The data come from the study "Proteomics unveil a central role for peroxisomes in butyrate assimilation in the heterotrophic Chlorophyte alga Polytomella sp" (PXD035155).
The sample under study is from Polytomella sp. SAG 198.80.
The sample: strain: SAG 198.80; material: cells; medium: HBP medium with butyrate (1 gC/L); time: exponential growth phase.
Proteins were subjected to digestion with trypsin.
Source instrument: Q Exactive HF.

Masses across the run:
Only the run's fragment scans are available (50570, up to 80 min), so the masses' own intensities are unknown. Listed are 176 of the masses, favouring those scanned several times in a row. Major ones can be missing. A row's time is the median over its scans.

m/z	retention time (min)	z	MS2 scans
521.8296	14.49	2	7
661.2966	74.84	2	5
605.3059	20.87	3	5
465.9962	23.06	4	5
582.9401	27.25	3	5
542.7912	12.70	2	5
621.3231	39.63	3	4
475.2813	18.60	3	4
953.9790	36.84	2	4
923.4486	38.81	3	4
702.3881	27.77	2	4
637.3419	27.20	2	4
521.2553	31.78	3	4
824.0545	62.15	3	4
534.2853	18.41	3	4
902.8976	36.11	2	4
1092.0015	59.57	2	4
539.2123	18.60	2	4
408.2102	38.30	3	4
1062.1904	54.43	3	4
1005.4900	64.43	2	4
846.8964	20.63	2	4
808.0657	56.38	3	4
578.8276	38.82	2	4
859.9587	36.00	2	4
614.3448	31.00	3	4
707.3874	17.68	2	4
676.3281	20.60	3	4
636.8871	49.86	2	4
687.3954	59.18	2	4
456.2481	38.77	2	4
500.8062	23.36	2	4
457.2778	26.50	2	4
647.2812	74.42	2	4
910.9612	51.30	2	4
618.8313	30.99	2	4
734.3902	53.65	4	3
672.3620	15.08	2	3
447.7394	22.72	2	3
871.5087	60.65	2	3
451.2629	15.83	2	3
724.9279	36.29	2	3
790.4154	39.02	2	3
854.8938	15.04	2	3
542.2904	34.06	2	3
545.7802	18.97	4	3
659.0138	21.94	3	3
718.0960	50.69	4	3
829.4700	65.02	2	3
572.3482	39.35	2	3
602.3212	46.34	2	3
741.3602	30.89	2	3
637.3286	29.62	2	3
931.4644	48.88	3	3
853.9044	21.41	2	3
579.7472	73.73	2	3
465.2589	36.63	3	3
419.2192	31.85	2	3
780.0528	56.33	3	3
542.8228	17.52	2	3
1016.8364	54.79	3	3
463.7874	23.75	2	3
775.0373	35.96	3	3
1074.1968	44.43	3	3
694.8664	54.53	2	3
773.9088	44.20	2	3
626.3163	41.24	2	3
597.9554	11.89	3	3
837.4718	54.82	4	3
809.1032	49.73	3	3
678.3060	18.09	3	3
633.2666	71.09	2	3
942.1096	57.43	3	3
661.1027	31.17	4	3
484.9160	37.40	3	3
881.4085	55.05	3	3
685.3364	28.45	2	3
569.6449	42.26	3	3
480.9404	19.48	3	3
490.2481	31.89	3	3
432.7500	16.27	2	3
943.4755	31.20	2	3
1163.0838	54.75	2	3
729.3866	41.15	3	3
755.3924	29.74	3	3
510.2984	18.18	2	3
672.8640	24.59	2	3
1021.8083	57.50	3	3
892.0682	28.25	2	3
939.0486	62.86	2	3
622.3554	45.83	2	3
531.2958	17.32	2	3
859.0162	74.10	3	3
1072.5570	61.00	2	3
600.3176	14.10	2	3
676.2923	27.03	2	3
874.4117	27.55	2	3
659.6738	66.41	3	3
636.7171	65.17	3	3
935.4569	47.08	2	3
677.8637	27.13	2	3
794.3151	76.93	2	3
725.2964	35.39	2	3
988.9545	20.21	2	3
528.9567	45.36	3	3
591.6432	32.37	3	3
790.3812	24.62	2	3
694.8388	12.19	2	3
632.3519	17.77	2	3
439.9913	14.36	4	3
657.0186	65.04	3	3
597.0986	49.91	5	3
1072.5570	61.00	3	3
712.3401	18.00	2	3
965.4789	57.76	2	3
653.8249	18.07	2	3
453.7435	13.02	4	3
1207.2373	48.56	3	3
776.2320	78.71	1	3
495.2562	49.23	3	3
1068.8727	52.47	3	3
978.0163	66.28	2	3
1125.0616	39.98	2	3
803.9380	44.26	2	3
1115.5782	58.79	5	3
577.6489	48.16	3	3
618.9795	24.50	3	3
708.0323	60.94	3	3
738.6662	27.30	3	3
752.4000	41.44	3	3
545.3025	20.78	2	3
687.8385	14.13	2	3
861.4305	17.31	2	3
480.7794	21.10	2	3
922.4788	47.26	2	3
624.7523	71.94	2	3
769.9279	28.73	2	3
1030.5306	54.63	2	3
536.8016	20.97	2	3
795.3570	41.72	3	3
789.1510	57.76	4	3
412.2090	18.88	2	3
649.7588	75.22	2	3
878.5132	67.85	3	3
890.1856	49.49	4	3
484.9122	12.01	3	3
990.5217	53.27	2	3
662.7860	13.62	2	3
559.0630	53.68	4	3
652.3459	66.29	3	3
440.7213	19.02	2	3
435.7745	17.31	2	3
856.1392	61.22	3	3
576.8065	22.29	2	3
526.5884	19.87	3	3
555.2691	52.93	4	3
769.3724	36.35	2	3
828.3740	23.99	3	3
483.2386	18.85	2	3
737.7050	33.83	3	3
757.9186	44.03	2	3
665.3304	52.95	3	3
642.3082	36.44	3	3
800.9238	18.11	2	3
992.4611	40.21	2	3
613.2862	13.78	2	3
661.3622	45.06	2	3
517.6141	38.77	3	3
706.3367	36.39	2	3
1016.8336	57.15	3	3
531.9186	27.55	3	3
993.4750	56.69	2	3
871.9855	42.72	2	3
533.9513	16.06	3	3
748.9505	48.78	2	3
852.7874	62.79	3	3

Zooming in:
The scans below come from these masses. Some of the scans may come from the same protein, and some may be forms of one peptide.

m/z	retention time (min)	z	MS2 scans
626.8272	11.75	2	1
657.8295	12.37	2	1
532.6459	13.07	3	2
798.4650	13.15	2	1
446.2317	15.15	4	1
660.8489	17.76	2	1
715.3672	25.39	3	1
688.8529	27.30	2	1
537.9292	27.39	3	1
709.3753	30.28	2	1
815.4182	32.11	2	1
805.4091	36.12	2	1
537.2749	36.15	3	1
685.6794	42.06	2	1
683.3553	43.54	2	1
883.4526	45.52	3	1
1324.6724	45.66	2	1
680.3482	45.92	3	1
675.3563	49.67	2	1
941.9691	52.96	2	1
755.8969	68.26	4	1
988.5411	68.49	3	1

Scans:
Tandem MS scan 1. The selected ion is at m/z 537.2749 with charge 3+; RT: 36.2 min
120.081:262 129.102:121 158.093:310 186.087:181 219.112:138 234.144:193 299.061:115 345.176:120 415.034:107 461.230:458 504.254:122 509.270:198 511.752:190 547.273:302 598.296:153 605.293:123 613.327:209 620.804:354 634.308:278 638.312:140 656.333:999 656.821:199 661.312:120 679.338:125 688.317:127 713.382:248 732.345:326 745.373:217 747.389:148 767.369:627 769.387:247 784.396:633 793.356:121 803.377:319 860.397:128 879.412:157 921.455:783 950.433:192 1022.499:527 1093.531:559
What each peak is: 234.14 (y(2) +SK), 509.27 (y(4) +FQ), 656.33 (y(5) +F), 784.40 (y(6) +Q), 921.46 (y(7) +H), 461.23 (y(7)^2+), 1022.50 (y(8) +T), 511.75 (y(8)^2+), 1093.53 (y(9) +A), 547.27 (y(9)^2+), 620.80 (y(10)^2+ +F), 186.09 (b(2) +NA), 732.35 (b(13)^2+), 129.10 (y(1)-H2O), 345.18 (y(3)-NH3), 767.37 (y(6)-NH3), 158.09 (a(2)), 219.11 (internal-AF), 120.08 (imm F)
Putative peptide: NALAFATHQFFQSK
Probability correct: 0.99
From: asparagine--tRNA ligase (PPAR00522_LOCUS4072, A0A7S0US18, Polytomella parva)

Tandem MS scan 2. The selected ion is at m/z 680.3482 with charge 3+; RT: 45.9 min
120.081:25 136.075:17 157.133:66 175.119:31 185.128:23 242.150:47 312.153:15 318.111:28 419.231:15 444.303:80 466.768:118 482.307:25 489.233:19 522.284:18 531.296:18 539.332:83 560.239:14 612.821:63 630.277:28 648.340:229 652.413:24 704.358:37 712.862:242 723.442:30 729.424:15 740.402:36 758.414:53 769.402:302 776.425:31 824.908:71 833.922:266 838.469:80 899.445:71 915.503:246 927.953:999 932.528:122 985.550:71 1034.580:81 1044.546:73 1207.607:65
What each peak is: 175.12 (y(1) +R), 444.30 (y(3) +LR), 932.53 (y(7)), 466.77 (y(7)^2+), 612.82 (y(9)^2+ +YE), 648.34 (y(10)^2+ +A), 712.86 (y(11)^2+ +E), 769.40 (y(12)^2+ +L), 833.92 (y(13)^2+ +E), 899.45 (y(14)^2+ +M), 927.95 (y(15)^2+ +G), 185.13 (b(2) +AI), 242.15 (b(3) +G), 915.50 (y(7)-NH3), 1044.55 (y(8)-NH3), 522.28 (y(8)-H2O^2+), 1207.61 (y(9)-NH3), 157.13 (a(2)), 318.11 (internal-GME), 489.23 (internal-PYLD), 758.41 (internal-PYLDLR), 136.08 (imm Y)
Putative peptide: AIGMELEAYEPYLDLRR
Probability correct: 0.99
From: asparagine--tRNA ligase (PPAR00522_LOCUS4072, A0A7S0US18, Polytomella parva)

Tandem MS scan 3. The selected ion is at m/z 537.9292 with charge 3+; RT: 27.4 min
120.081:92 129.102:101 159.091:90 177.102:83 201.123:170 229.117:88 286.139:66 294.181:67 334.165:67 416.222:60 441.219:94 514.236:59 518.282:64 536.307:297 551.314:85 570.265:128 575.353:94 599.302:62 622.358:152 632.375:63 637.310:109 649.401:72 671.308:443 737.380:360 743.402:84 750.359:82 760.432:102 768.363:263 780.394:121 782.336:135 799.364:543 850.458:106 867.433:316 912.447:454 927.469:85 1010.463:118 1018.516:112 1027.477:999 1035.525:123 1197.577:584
What each peak is: 441.22 (y(3) +HER), 570.27 (y(4) +E), 671.31 (y(5) +T), 799.36 (y(6) +Q), 912.45 (y(7) +L), 1027.48 (y(8) +D), 514.24 (y(8)^2+), 1197.58 (y(10) +GI), 599.30 (y(10)^2+), 229.12 (b(2) +VE), 782.34 (y(6)-NH3), 1010.46 (y(8)-NH3), 201.12 (a(2)), 286.14 (internal-GID), 159.09 (imm W)
Putative peptide: VEWGIDLQTEHER
Probability correct: 0.99
From: asparagine--tRNA ligase (PPAR00522_LOCUS4072, A0A7S0US18, Polytomella parva)

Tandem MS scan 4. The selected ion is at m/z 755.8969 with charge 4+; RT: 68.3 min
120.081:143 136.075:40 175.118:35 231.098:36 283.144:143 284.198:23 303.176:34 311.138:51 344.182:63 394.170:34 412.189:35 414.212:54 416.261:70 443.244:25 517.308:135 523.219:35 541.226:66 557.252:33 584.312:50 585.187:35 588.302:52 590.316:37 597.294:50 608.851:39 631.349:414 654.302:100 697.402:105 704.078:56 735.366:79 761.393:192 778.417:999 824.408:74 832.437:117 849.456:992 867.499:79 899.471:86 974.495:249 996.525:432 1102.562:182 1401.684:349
What each peak is: 175.12 (y(1) +R), 303.18 (y(2) +Q), 416.26 (y(3) +L), 517.31 (y(4) +T), 631.35 (y(5) +N), 778.42 (y(6) +F), 849.46 (y(7) +A), 996.53 (y(8) +F), 1401.68 (y(11) +YNQ), 311.14 (b(2) +FY), 412.19 (b(3) +T), 541.23 (b(4) +E), 824.41 (b(7) +LVA), 761.39 (y(6)-NH3), 832.44 (y(7)-NH3), 394.17 (b(3)-H2O), 523.22 (b(4)-H2O), 735.37 (b(6)-H2O), 283.14 (a(2)), 231.10 (internal-TE), 284.20 (internal-LVA), 344.18 (internal-TEL), 414.21 (internal-LYH), 120.08 (imm F), 136.08 (imm Y)
Putative peptide: FYTELVAVGLLYHLYNQFAFNTLQR
Probability correct: 0.99
From: Plastid triose phosphate/phosphate translocator (A6XGR6, Polytomella parva)

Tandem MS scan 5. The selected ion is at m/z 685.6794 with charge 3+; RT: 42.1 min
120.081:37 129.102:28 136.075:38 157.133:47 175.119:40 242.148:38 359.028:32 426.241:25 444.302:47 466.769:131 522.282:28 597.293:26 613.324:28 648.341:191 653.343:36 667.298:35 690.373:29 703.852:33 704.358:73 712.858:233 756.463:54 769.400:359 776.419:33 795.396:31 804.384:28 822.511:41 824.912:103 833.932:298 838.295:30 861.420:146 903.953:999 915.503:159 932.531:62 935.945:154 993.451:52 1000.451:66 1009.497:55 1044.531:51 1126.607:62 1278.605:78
Relative to scan 2, this peptide measures about 15.99 Da heavier. Shared peaks include that scan's y(1), y(3), y(7), y(7)^2+, y(10)^2+, y(11)^2+, y(12)^2+ and y(13)^2+. Moved by the same mass, divided by the ion's charge: that scan's y(15)^2+ to 935.95.
What each peak is: 175.12 (y(1) +R), 444.30 (y(3) +LR), 932.53 (y(7)), 466.77 (y(7)^2+), 648.34 (y(10)^2+ +AYE), 712.86 (y(11)^2+ +E), 769.40 (y(12)^2+ +L), 833.93 (y(13)^2+ +E), 935.95 (y(15)^2+ +GM[+15.9949]), 242.15 (b(3) +AIG), 915.50 (y(7)-NH3), 1044.53 (y(8)-NH3), 522.28 (y(8)-H2O^2+), 703.85 (y(11)-H2O^2+), 704.36 (y(11)-NH3^2+), 824.91 (y(13)-H2O^2+), 903.95 (y(15)-CH4SO^2+), 157.13 (a(2)), 136.08 (imm Y)
Putative peptide: AIGM[+15.9949]ELEAYEPYLDLRR
Probability correct: 0.99
From: asparagine--tRNA ligase (PPAR00522_LOCUS4072, A0A7S0US18, Polytomella parva)

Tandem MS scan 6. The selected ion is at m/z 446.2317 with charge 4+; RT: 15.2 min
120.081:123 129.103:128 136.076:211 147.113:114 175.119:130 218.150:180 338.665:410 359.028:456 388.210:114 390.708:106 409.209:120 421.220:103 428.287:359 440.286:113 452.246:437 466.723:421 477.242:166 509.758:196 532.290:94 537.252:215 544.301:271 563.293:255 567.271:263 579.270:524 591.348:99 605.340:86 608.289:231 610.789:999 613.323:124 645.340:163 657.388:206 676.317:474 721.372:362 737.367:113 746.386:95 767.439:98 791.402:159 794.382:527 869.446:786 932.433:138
What each peak is: 147.11 (y(1) +K), 218.15 (y(2) +A), 428.29 (y(4) +PI), 591.35 (y(5) +Y), 388.21 (b(3) +IHH), 544.30 (b(5) +VG), 657.39 (b(6) +L), 409.21 (b(7)^2+ +C[+57.0215]), 932.43 (b(8) +D), 466.72 (b(8)^2+), 129.10 (y(1)-H2O), 136.08 (imm Y)
Putative peptide: IHHVGLC[+57.0215]DASTYPIAK
Probability correct: 0.99
From: asparagine--tRNA ligase (PPAR00522_LOCUS4072, A0A7S0US18, Polytomella parva)

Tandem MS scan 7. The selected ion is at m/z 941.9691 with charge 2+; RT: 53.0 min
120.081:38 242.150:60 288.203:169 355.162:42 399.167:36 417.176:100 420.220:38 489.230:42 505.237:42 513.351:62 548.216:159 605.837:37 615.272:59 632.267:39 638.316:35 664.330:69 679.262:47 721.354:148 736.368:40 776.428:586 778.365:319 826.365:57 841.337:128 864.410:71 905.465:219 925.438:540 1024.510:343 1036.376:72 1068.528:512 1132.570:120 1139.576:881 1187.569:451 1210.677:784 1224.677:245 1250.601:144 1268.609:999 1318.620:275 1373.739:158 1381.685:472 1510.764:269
Against scan 2, the neutral mass is about 156.10 Da lighter. Shared peaks include scan 2's b(3). Shifted by that mass: scan 2's y(3) to 288.20 (y(2) here), y(7) to 776.43 (y(6) here).
What each peak is: 288.20 (y(2) +LR), 776.43 (y(6)), 905.47 (y(7) +E), 1068.53 (y(8) +Y), 1139.58 (y(9) +A), 1268.61 (y(10) +E), 1381.69 (y(11) +L), 1510.76 (y(12) +E), 242.15 (b(3) +AIG), 1250.60 (y(10)-H2O), 489.23 (internal-PYLD)
Putative peptide: AIGMELEAYEPYLDLR
Probability correct: 0.99
From: asparagine--tRNA ligase (PPAR00522_LOCUS4072, A0A7S0US18, Polytomella parva)
Likely also present: QASFMMYVFGGPEQYK (2+, m/z 941.93): 664.33 (y(5)), 721.35 (y(6)), 925.44 (y(8)), 1024.51 (y(9)), 1187.57 (y(10))

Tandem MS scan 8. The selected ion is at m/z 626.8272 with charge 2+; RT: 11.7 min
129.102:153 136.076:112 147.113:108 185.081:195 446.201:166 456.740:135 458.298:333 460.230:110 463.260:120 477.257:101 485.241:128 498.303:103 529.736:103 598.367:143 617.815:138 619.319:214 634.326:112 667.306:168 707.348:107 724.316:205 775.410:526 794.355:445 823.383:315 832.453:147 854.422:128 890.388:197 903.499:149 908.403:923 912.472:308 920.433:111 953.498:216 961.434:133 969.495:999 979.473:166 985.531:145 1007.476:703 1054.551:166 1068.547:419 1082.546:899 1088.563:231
What each peak is: 147.11 (y(1) +K), 619.32 (y(5)), 775.41 (y(7) +GV), 912.47 (y(8) +H), 456.74 (y(8)^2+), 969.50 (y(9) +G), 485.24 (y(9)^2+), 1068.55 (y(10) +V), 634.33 (b(7)), 794.36 (b(8) +C[+57.0215]), 908.40 (b(9) +N), 1007.48 (b(10) +V), 129.10 (y(1)-H2O), 460.23 (b(5)-H2O), 890.39 (b(9)-H2O), 446.20 (b(9)-NH3^2+), 979.47 (a(10)), 617.82 (precursor-H2O^2+)
Putative peptide: SPVGHGVC[+57.0215]NVVK
Probability correct: 0.99
From: Plastid triose phosphate/phosphate translocator (A6XGR6, Polytomella parva)

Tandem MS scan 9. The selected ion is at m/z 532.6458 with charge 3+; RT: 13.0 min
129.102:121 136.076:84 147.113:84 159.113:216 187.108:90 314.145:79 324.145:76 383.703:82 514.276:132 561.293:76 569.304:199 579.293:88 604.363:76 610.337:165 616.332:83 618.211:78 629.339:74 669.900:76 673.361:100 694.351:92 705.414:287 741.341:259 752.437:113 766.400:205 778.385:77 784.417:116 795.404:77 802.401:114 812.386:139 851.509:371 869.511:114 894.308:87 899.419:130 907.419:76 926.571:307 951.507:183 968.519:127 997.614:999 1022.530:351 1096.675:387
What each peak is: 147.11 (y(1) +K), 926.57 (y(8)), 997.61 (y(9) +A), 1096.68 (y(10) +V), 669.90 (y(12)^2+ +NQ), 705.41 (y(13)^2+ +A), 187.11 (b(2) +SV), 129.10 (y(1)-H2O), 604.36 (y(11)-NH3^2+), 159.11 (a(2)), 314.15 (internal-ANQ)
Putative peptide: SVANQVAAVRPDLKK
Probability correct: 0.90
From: Ribosomal eL28/Mak16 domain-containing protein (PPAR00522_LOCUS1073, A0A7S0UR37, Polytomella parva)

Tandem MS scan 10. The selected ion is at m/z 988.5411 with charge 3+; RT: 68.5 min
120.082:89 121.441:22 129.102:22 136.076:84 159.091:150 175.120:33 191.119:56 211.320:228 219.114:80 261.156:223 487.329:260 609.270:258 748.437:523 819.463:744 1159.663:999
What each peak is: 261.16 (y(2) +NK), 487.33 (y(4) +LL), 748.44 (y(6) +FN), 819.46 (y(7) +A), 1159.66 (y(10) +LNI), 219.11 (b(2) +FA), 129.10 (y(1)-H2O), 191.12 (a(2)), 120.08 (imm F), 136.08 (imm Y), 159.09 (imm W)
Putative peptide: FASTAVTLGYILFWYALNIAFNLLNK
Probability correct: 0.60
From: Plastid triose phosphate/phosphate translocator (A6XGR6, Polytomella parva), if the peptide is right

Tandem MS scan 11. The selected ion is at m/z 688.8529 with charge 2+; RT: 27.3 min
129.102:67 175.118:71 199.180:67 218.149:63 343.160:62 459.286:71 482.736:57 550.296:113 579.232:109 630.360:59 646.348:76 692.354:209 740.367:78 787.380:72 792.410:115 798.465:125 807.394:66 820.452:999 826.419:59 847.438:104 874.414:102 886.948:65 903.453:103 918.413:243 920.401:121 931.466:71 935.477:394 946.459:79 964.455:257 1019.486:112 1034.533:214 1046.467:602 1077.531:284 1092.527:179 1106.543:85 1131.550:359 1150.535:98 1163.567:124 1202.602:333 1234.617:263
What each peak is: 218.15 (y(2) +AK), 459.29 (y(5) +AGL), 798.47 (y(8) +PLE), 935.48 (y(9) +D[+21.9819]), 1034.53 (y(10) +V), 1163.57 (y(11) +E), 1234.62 (y(12) +A), 343.16 (b(4)), 579.23 (b(6) +VD[+21.9819]), 918.41 (b(9) +PLE), 1046.47 (b(11) +AG), 129.10 (y(1)-H2O)
Putative peptide: AAAEVDPLEAGLAK and a sodium ion in place of a proton (+21.982 Da), position not fixed by the fragments
Probability correct: 0.90
From: Plastid triose phosphate/phosphate translocator (A6XGR6, Polytomella parva)

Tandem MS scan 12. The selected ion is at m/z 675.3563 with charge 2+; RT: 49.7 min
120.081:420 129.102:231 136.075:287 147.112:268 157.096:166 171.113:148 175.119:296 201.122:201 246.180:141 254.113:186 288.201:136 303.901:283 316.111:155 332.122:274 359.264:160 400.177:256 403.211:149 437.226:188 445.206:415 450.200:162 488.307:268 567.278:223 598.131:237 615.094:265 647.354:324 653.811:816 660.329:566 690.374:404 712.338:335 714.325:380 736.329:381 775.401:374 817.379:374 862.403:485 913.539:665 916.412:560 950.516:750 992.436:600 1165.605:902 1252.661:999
What each peak is: 147.11 (y(1) +K), 246.18 (y(2) +V), 359.26 (y(3) +L), 488.31 (y(4) +E), 690.37 (y(5) +W[+15.9949]), 950.52 (y(7) +FL), 1165.61 (y(9) +SQ), 1252.66 (y(10) +S), 400.18 (b(4)), 660.33 (b(6) +FL), 862.40 (b(7) +W[+15.9949]), 129.10 (y(1)-H2O), 254.11 (b(3)-H2O), 157.10 (a(2)), 332.12 (internal-W[+15.9949]E), 445.21 (internal-LW[+15.9949]E), 120.08 (imm F)
Putative peptide: PSSQFLW[+15.9949]ELVK
Probability correct: 0.90
From: Ribosomal eL28/Mak16 domain-containing protein (PPAR00522_LOCUS1073, A0A7S0UR37, Polytomella parva)

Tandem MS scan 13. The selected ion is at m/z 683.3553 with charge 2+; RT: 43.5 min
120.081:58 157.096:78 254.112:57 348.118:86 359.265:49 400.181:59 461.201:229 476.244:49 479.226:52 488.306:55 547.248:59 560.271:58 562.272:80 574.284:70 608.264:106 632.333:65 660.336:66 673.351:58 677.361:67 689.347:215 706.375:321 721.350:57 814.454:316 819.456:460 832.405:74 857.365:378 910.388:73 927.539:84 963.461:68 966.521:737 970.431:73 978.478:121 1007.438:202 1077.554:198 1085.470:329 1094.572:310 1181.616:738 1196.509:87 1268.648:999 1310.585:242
Relative to scan 12, this peptide measures about 16.00 Da heavier. Shared peaks include scan 12's b(4), b(6), y(3) and y(4). Shifted by that mass: scan 12's y(5) to 706.38, y(7) to 966.52, y(9) to 1181.62, y(10) to 1268.65.
What each peak is: 359.27 (y(3) +LVK), 488.31 (y(4) +E), 706.38 (y(5) +W[+31.9898]), 819.46 (y(6) +L), 966.52 (y(7) +F), 1094.57 (y(8) +Q), 1181.62 (y(9) +S), 1268.65 (y(10) +S), 400.18 (b(4)), 547.25 (b(5) +F), 660.34 (b(6) +L), 1007.44 (b(8) +W[+31.9898]E), 689.35 (y(5)-NH3), 1077.55 (y(8)-NH3), 254.11 (b(3)-H2O), 157.10 (a(2)), 348.12 (internal-W[+31.9898]E), 461.20 (internal-LW[+31.9898]E), 479.23 (internal-FLW[+31.9898]), 560.27 (internal-W[+31.9898]ELV), 574.28 (internal-LW[+31.9898]EL), 120.08 (imm F)
Putative peptide: PSSQFLW[+31.9898]ELVK
Probability correct: 0.90
From: Ribosomal eL28/Mak16 domain-containing protein (PPAR00522_LOCUS1073, A0A7S0UR37, Polytomella parva)

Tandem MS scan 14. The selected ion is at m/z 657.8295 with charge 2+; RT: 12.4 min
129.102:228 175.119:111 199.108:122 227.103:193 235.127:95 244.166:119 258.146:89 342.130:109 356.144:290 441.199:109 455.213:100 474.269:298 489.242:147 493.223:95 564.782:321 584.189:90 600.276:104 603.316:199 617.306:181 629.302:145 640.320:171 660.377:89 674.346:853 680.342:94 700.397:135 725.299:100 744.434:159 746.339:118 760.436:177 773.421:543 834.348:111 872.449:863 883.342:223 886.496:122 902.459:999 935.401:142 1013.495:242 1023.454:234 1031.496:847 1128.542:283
What each peak is: 474.27 (y(4)), 603.32 (y(5) +E), 674.35 (y(6) +A), 773.42 (y(7) +V), 902.46 (y(8) +E), 1031.50 (y(9) +E), 1128.54 (y(10) +P), 564.78 (y(10)^2+), 129.10 (y(1)-H2O), 258.15 (y(2)-NH3), 1013.50 (y(9)-H2O), 1023.45 (b(10)-NH3), 199.11 (internal-PE-CO), 227.10 (internal-PE), 356.14 (internal-PEE), 455.21 (internal-PEEV)
Putative peptide: VSPEEVAEAQQK
Probability correct: 0.99
From: asparagine--tRNA ligase (PPAR00522_LOCUS4072, A0A7S0US18, Polytomella parva)

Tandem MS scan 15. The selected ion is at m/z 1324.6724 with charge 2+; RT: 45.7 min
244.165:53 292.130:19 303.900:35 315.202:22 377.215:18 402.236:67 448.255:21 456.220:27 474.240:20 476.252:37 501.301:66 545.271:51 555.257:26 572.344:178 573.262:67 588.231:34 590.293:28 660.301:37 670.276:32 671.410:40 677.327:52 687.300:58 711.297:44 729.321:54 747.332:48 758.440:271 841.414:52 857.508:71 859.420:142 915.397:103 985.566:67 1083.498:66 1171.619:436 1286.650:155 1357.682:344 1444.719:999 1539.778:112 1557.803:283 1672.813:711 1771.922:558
What each peak is: 244.17 (y(2) +PK), 315.20 (y(3) +A), 402.24 (y(4) +S), 501.30 (y(5) +V), 572.34 (y(6) +A), 671.41 (y(7) +V), 758.44 (y(8) +S), 857.51 (y(9) +V), 985.57 (y(10) +Q), 1171.62 (y(12) +GE), 1286.65 (y(13) +D), 1357.68 (y(14) +A), 1444.72 (y(15) +S), 1557.80 (y(16) +I), 1672.81 (y(17) +D), 1771.92 (y(18) +V), 292.13 (b(3) +FSG), 476.25 (b(5) +LA), 590.29 (b(6) +N), 677.33 (b(7) +S), 1539.78 (y(16)-H2O), 573.26 (b(6)-NH3), 660.30 (b(7)-NH3), 747.33 (b(8)-NH3), 859.42 (b(9)-H2O), 448.26 (a(5))
Putative peptide: FSGLANSSIVDISADGEQVSVAVSAPK
Probability correct: 0.99
From: Ribosomal eL28/Mak16 domain-containing protein (PPAR00522_LOCUS1073, A0A7S0UR37, Polytomella parva)

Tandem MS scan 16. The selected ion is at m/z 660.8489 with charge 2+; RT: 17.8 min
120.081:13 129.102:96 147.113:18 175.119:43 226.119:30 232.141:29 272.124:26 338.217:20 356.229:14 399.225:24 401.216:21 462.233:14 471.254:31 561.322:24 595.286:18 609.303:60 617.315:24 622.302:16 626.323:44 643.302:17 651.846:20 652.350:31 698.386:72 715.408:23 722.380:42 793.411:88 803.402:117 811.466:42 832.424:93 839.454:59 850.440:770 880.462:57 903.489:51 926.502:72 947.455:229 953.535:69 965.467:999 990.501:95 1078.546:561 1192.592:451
What each peak is: 175.12 (y(1) +R), 462.23 (y(4) +SAE), 609.30 (y(5) +F), 722.38 (y(6) +I), 793.41 (y(7) +A), 850.44 (y(8) +G), 965.47 (y(9) +N[+0.9840]), 1078.55 (y(10) +L), 1192.59 (y(11) +N), 356.23 (b(3) +KNL), 471.25 (b(4) +N[+0.9840]), 832.42 (y(8)-H2O), 947.46 (y(9)-H2O), 226.12 (b(2)-NH3), 338.22 (b(3)-H2O), 651.85 (precursor-H2O^2+), 120.08 (imm F), 652.35 (precursor-H2O^2+ 13C)
Putative peptide: KNLN[+0.9840]GAIFSAER
Probability correct: 0.99
From: Ribosomal eL28/Mak16 domain-containing protein (PPAR00522_LOCUS1073, A0A7S0UR37, Polytomella parva)

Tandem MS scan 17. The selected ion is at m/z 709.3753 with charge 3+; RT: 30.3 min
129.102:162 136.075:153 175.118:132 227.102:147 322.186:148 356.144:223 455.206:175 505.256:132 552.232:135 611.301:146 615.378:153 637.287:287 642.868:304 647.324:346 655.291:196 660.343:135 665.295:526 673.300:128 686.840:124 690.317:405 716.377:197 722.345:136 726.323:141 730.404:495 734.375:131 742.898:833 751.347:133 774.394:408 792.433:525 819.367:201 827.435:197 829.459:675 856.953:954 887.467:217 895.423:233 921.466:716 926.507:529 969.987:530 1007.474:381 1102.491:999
What each peak is: 615.38 (y(7)), 730.40 (y(8) +D), 642.87 (y(13)^2+), 742.90 (y(15)^2+ +AE), 792.43 (y(16)^2+ +V), 856.95 (y(17)^2+ +E), 921.47 (y(18)^2+ +E), 129.10 (y(1)-H2O), 356.14 (internal-PEE), 455.21 (internal-PEEV), 655.29 (internal-PEEVAE)
Putative peptide: VSPEEVAEAQQKVDGLGAAVK selected as M+1
Probability correct: 0.90
From: asparagine--tRNA ligase (PPAR00522_LOCUS4072, A0A7S0US18, Polytomella parva)

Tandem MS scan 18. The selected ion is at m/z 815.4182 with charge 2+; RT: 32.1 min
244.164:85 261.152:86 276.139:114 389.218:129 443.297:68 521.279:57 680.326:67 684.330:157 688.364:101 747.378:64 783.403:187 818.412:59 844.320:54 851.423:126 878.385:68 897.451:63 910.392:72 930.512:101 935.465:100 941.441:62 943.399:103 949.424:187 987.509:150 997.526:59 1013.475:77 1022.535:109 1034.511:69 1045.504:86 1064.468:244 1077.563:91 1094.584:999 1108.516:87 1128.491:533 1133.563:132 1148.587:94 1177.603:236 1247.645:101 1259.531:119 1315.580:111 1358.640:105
What each peak is: 244.16 (y(2) +PK), 521.28 (y(4) +NY), 684.33 (y(5) +Y), 783.40 (y(6) +V), 997.53 (y(8) +TI), 1094.58 (y(9) +P), 389.22 (b(3) +IFQ), 1077.56 (y(9)-NH3), 688.36 (internal-PTIVYN)
Putative peptide: IFQM[+15.9949]PTIVYNYPK
Probability correct: 0.99
From: asparagine--tRNA ligase (PPAR00522_LOCUS4072, A0A7S0US18, Polytomella parva)

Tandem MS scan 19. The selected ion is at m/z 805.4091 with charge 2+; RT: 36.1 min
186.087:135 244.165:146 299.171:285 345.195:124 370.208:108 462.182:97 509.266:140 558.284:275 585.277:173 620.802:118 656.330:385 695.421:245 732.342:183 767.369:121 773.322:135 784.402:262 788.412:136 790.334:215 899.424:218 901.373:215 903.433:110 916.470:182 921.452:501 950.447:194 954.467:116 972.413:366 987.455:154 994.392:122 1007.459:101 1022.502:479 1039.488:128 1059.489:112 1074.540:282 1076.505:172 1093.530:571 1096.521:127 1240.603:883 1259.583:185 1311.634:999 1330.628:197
The same neutral mass as scan 1, in a different charge state and at about the same time. Recurring here: that scan's b(13)^2+, y(4), y(5), y(6), y(7), y(8), y(9) and y(10)^2+.
What each peak is: 509.27 (y(4)), 656.33 (y(5) +F), 784.40 (y(6) +Q), 921.45 (y(7) +H), 1022.50 (y(8) +T), 1093.53 (y(9) +A), 1240.60 (y(10) +F), 620.80 (y(10)^2+), 1311.63 (y(11) +A), 186.09 (b(2) +NA), 299.17 (b(3) +L), 370.21 (b(4) +A), 954.47 (b(9)), 732.34 (b(13)^2+), 767.37 (y(6)-NH3), 903.43 (y(7)-H2O), 1076.51 (y(9)-NH3)
Putative peptide: NALAFATHQFFQSK
Probability correct: 0.99
From: asparagine--tRNA ligase (PPAR00522_LOCUS4072, A0A7S0US18, Polytomella parva)

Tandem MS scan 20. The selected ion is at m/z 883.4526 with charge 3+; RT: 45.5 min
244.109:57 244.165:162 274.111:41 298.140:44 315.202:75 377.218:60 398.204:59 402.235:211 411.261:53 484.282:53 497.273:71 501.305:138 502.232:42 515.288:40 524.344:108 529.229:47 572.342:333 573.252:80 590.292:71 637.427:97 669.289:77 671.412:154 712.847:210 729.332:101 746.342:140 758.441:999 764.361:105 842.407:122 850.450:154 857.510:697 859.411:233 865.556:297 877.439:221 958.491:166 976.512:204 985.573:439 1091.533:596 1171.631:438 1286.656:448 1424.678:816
The same neutral mass as scan 15, in a different charge state and at about the same time. Shared peaks include scan 15's y(5), y(6), y(7), y(8), y(9), y(10), y(12) and y(13).
What each peak is: 244.17 (y(2) +PK), 315.20 (y(3) +A), 402.24 (y(4) +S), 501.31 (y(5) +V), 572.34 (y(6) +A), 671.41 (y(7) +V), 758.44 (y(8) +S), 857.51 (y(9) +V), 985.57 (y(10) +Q), 1171.63 (y(12) +GE), 1286.66 (y(13) +D), 590.29 (b(6)), 764.36 (b(8) +SS), 877.44 (b(9) +I), 976.51 (b(10) +V), 1091.53 (b(11) +D), 484.28 (y(5)-NH3), 746.34 (b(8)-H2O), 958.49 (b(10)-H2O)
Putative peptide: FSGLANSSIVDISADGEQVSVAVSAPK
Probability correct: 0.99
From: Ribosomal eL28/Mak16 domain-containing protein (PPAR00522_LOCUS1073, A0A7S0UR37, Polytomella parva)

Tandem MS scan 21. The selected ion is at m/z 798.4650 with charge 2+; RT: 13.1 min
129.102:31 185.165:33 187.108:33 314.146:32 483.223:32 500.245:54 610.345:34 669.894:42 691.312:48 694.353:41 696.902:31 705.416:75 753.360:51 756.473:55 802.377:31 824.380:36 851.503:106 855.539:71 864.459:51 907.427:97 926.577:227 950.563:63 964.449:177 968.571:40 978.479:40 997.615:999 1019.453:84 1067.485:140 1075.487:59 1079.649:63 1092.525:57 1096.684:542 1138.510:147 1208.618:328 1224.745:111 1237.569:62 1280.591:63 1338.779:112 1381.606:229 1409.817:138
Same neutral mass as scan 9, in a different charge state and at about the same time. Shared peaks include scan 9's b(2), y(8), y(9), y(10), y(12)^2+ and y(13)^2+.
What each peak is: 756.47 (y(6)), 855.54 (y(7) +V), 926.58 (y(8) +A), 997.62 (y(9) +A), 1096.68 (y(10) +V), 1224.75 (y(11) +Q), 1338.78 (y(12) +N), 669.89 (y(12)^2+), 1409.82 (y(13) +A), 705.42 (y(13)^2+), 187.11 (b(2) +SV), 500.25 (b(5) +ANQ), 129.10 (y(1)-H2O), 1079.65 (y(10)-NH3), 696.90 (y(13)-NH3^2+), 483.22 (b(5)-NH3), 314.15 (internal-ANQ)
Putative peptide: SVANQVAAVRPDLKK
Probability correct: 0.99
From: Ribosomal eL28/Mak16 domain-containing protein (PPAR00522_LOCUS1073, A0A7S0UR37, Polytomella parva)

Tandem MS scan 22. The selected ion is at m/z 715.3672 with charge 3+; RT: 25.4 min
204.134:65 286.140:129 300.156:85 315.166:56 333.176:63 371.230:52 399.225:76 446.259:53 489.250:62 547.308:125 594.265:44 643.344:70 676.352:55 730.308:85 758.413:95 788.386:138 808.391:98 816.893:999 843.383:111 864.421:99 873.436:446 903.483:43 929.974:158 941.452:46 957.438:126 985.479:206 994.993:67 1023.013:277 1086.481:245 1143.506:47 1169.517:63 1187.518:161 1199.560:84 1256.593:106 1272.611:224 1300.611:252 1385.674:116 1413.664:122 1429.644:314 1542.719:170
What each peak is: 204.13 (y(2) +GK), 333.18 (y(3) +E), 446.26 (y(4) +L), 547.31 (y(5) +T), 676.35 (y(6) +E), 903.48 (y(8) +NL), 788.39 (y(14)^2+), 816.89 (y(15)^2+ +G), 873.44 (y(16)^2+ +I), 929.97 (y(17)^2+ +L), 1023.01 (y(19)^2+ +GE), 286.14 (b(3) +VGE), 399.23 (b(4) +L), 315.17 (y(3)-H2O), 808.39 (y(15)-NH3^2+), 864.42 (y(16)-H2O^2+), 371.23 (a(4)), 300.16 (internal-GEL)
Putative peptide: VGELIGGSQREDNLETLEGK
Probability correct: 0.99
From: asparagine--tRNA ligase (PPAR00522_LOCUS4072, A0A7S0US18, Polytomella parva)

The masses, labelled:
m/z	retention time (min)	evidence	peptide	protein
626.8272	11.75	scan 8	SPVGHGVC[+57.0215]NVVK	Plastid triose phosphate/phosphate translocator (A6XGR6)
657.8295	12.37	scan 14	VSPEEVAEAQQK	asparagine--tRNA ligase (A0A7S0US18)
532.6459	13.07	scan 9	SVANQVAAVRPDLKK	Ribosomal eL28/Mak16 domain-containing protein (A0A7S0UR37)
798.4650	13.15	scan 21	SVANQVAAVRPDLKK	Ribosomal eL28/Mak16 domain-containing protein (A0A7S0UR37)
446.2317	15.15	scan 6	IHHVGLC[+57.0215]DASTYPIAK	asparagine--tRNA ligase (A0A7S0US18)
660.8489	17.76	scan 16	KNLN[+0.9840]GAIFSAER	Ribosomal eL28/Mak16 domain-containing protein (A0A7S0UR37)
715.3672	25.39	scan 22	VGELIGGSQREDNLETLEGK	asparagine--tRNA ligase (A0A7S0US18)
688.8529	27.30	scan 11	AAAEVDPLEAGLAK plus a sodium ion in place of a proton (+21.982 Da), site not determined	Plastid triose phosphate/phosphate translocator (A6XGR6)
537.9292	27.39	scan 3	VEWGIDLQTEHER	asparagine--tRNA ligase (A0A7S0US18)
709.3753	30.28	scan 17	VSPEEVAEAQQKVDGLGAAVK selected as M+1	asparagine--tRNA ligase (A0A7S0US18)
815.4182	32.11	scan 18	IFQM[+15.9949]PTIVYNYPK	asparagine--tRNA ligase (A0A7S0US18)
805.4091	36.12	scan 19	NALAFATHQFFQSK	asparagine--tRNA ligase (A0A7S0US18)
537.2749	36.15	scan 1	NALAFATHQFFQSK	asparagine--tRNA ligase (A0A7S0US18)
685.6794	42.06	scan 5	AIGM[+15.9949]ELEAYEPYLDLRR	asparagine--tRNA ligase (A0A7S0US18)
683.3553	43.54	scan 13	PSSQFLW[+31.9898]ELVK	Ribosomal eL28/Mak16 domain-containing protein (A0A7S0UR37)
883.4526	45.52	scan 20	FSGLANSSIVDISADGEQVSVAVSAPK	Ribosomal eL28/Mak16 domain-containing protein (A0A7S0UR37)
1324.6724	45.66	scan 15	FSGLANSSIVDISADGEQVSVAVSAPK	Ribosomal eL28/Mak16 domain-containing protein (A0A7S0UR37)
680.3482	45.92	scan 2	AIGMELEAYEPYLDLRR	asparagine--tRNA ligase (A0A7S0US18)
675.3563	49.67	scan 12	PSSQFLW[+15.9949]ELVK	Ribosomal eL28/Mak16 domain-containing protein (A0A7S0UR37)
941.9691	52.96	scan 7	AIGMELEAYEPYLDLR	asparagine--tRNA ligase (A0A7S0US18)
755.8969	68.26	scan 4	FYTELVAVGLLYHLYNQFAFNTLQR	Plastid triose phosphate/phosphate translocator (A6XGR6)
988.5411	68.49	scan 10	FASTAVTLGYILFWYALNIAFNLLNK (uncertain)	Plastid triose phosphate/phosphate translocator (A6XGR6), if the peptide is right

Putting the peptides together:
- Scans 1, 2, 3, 5, 6, 7, 14, 17, 18, 19 and 22: 9 peptides of asparagine--tRNA ligase (PPAR00522_LOCUS4072, A0A7S0US18, Polytomella parva). These scans cover residues 188-203, 232-245, 285-305, 499-511, 517-529, 555-574 and 577-593 of its 634 residues.
- Scans 4, 8 and 11: 3 peptides of Plastid triose phosphate/phosphate translocator (A6XGR6, Polytomella parva). These scans cover residues 64-77, 306-330 and 332-343 of its 387 residues. Scan 10 may belong here too.
- Scans 9, 12, 13, 15, 16, 20 and 21: 4 peptides of Ribosomal eL28/Mak16 domain-containing protein (PPAR00522_LOCUS1073, A0A7S0UR37, Polytomella parva). These scans cover residues 2-12, 20-31, 42-68 and 92-106 of its 128 residues.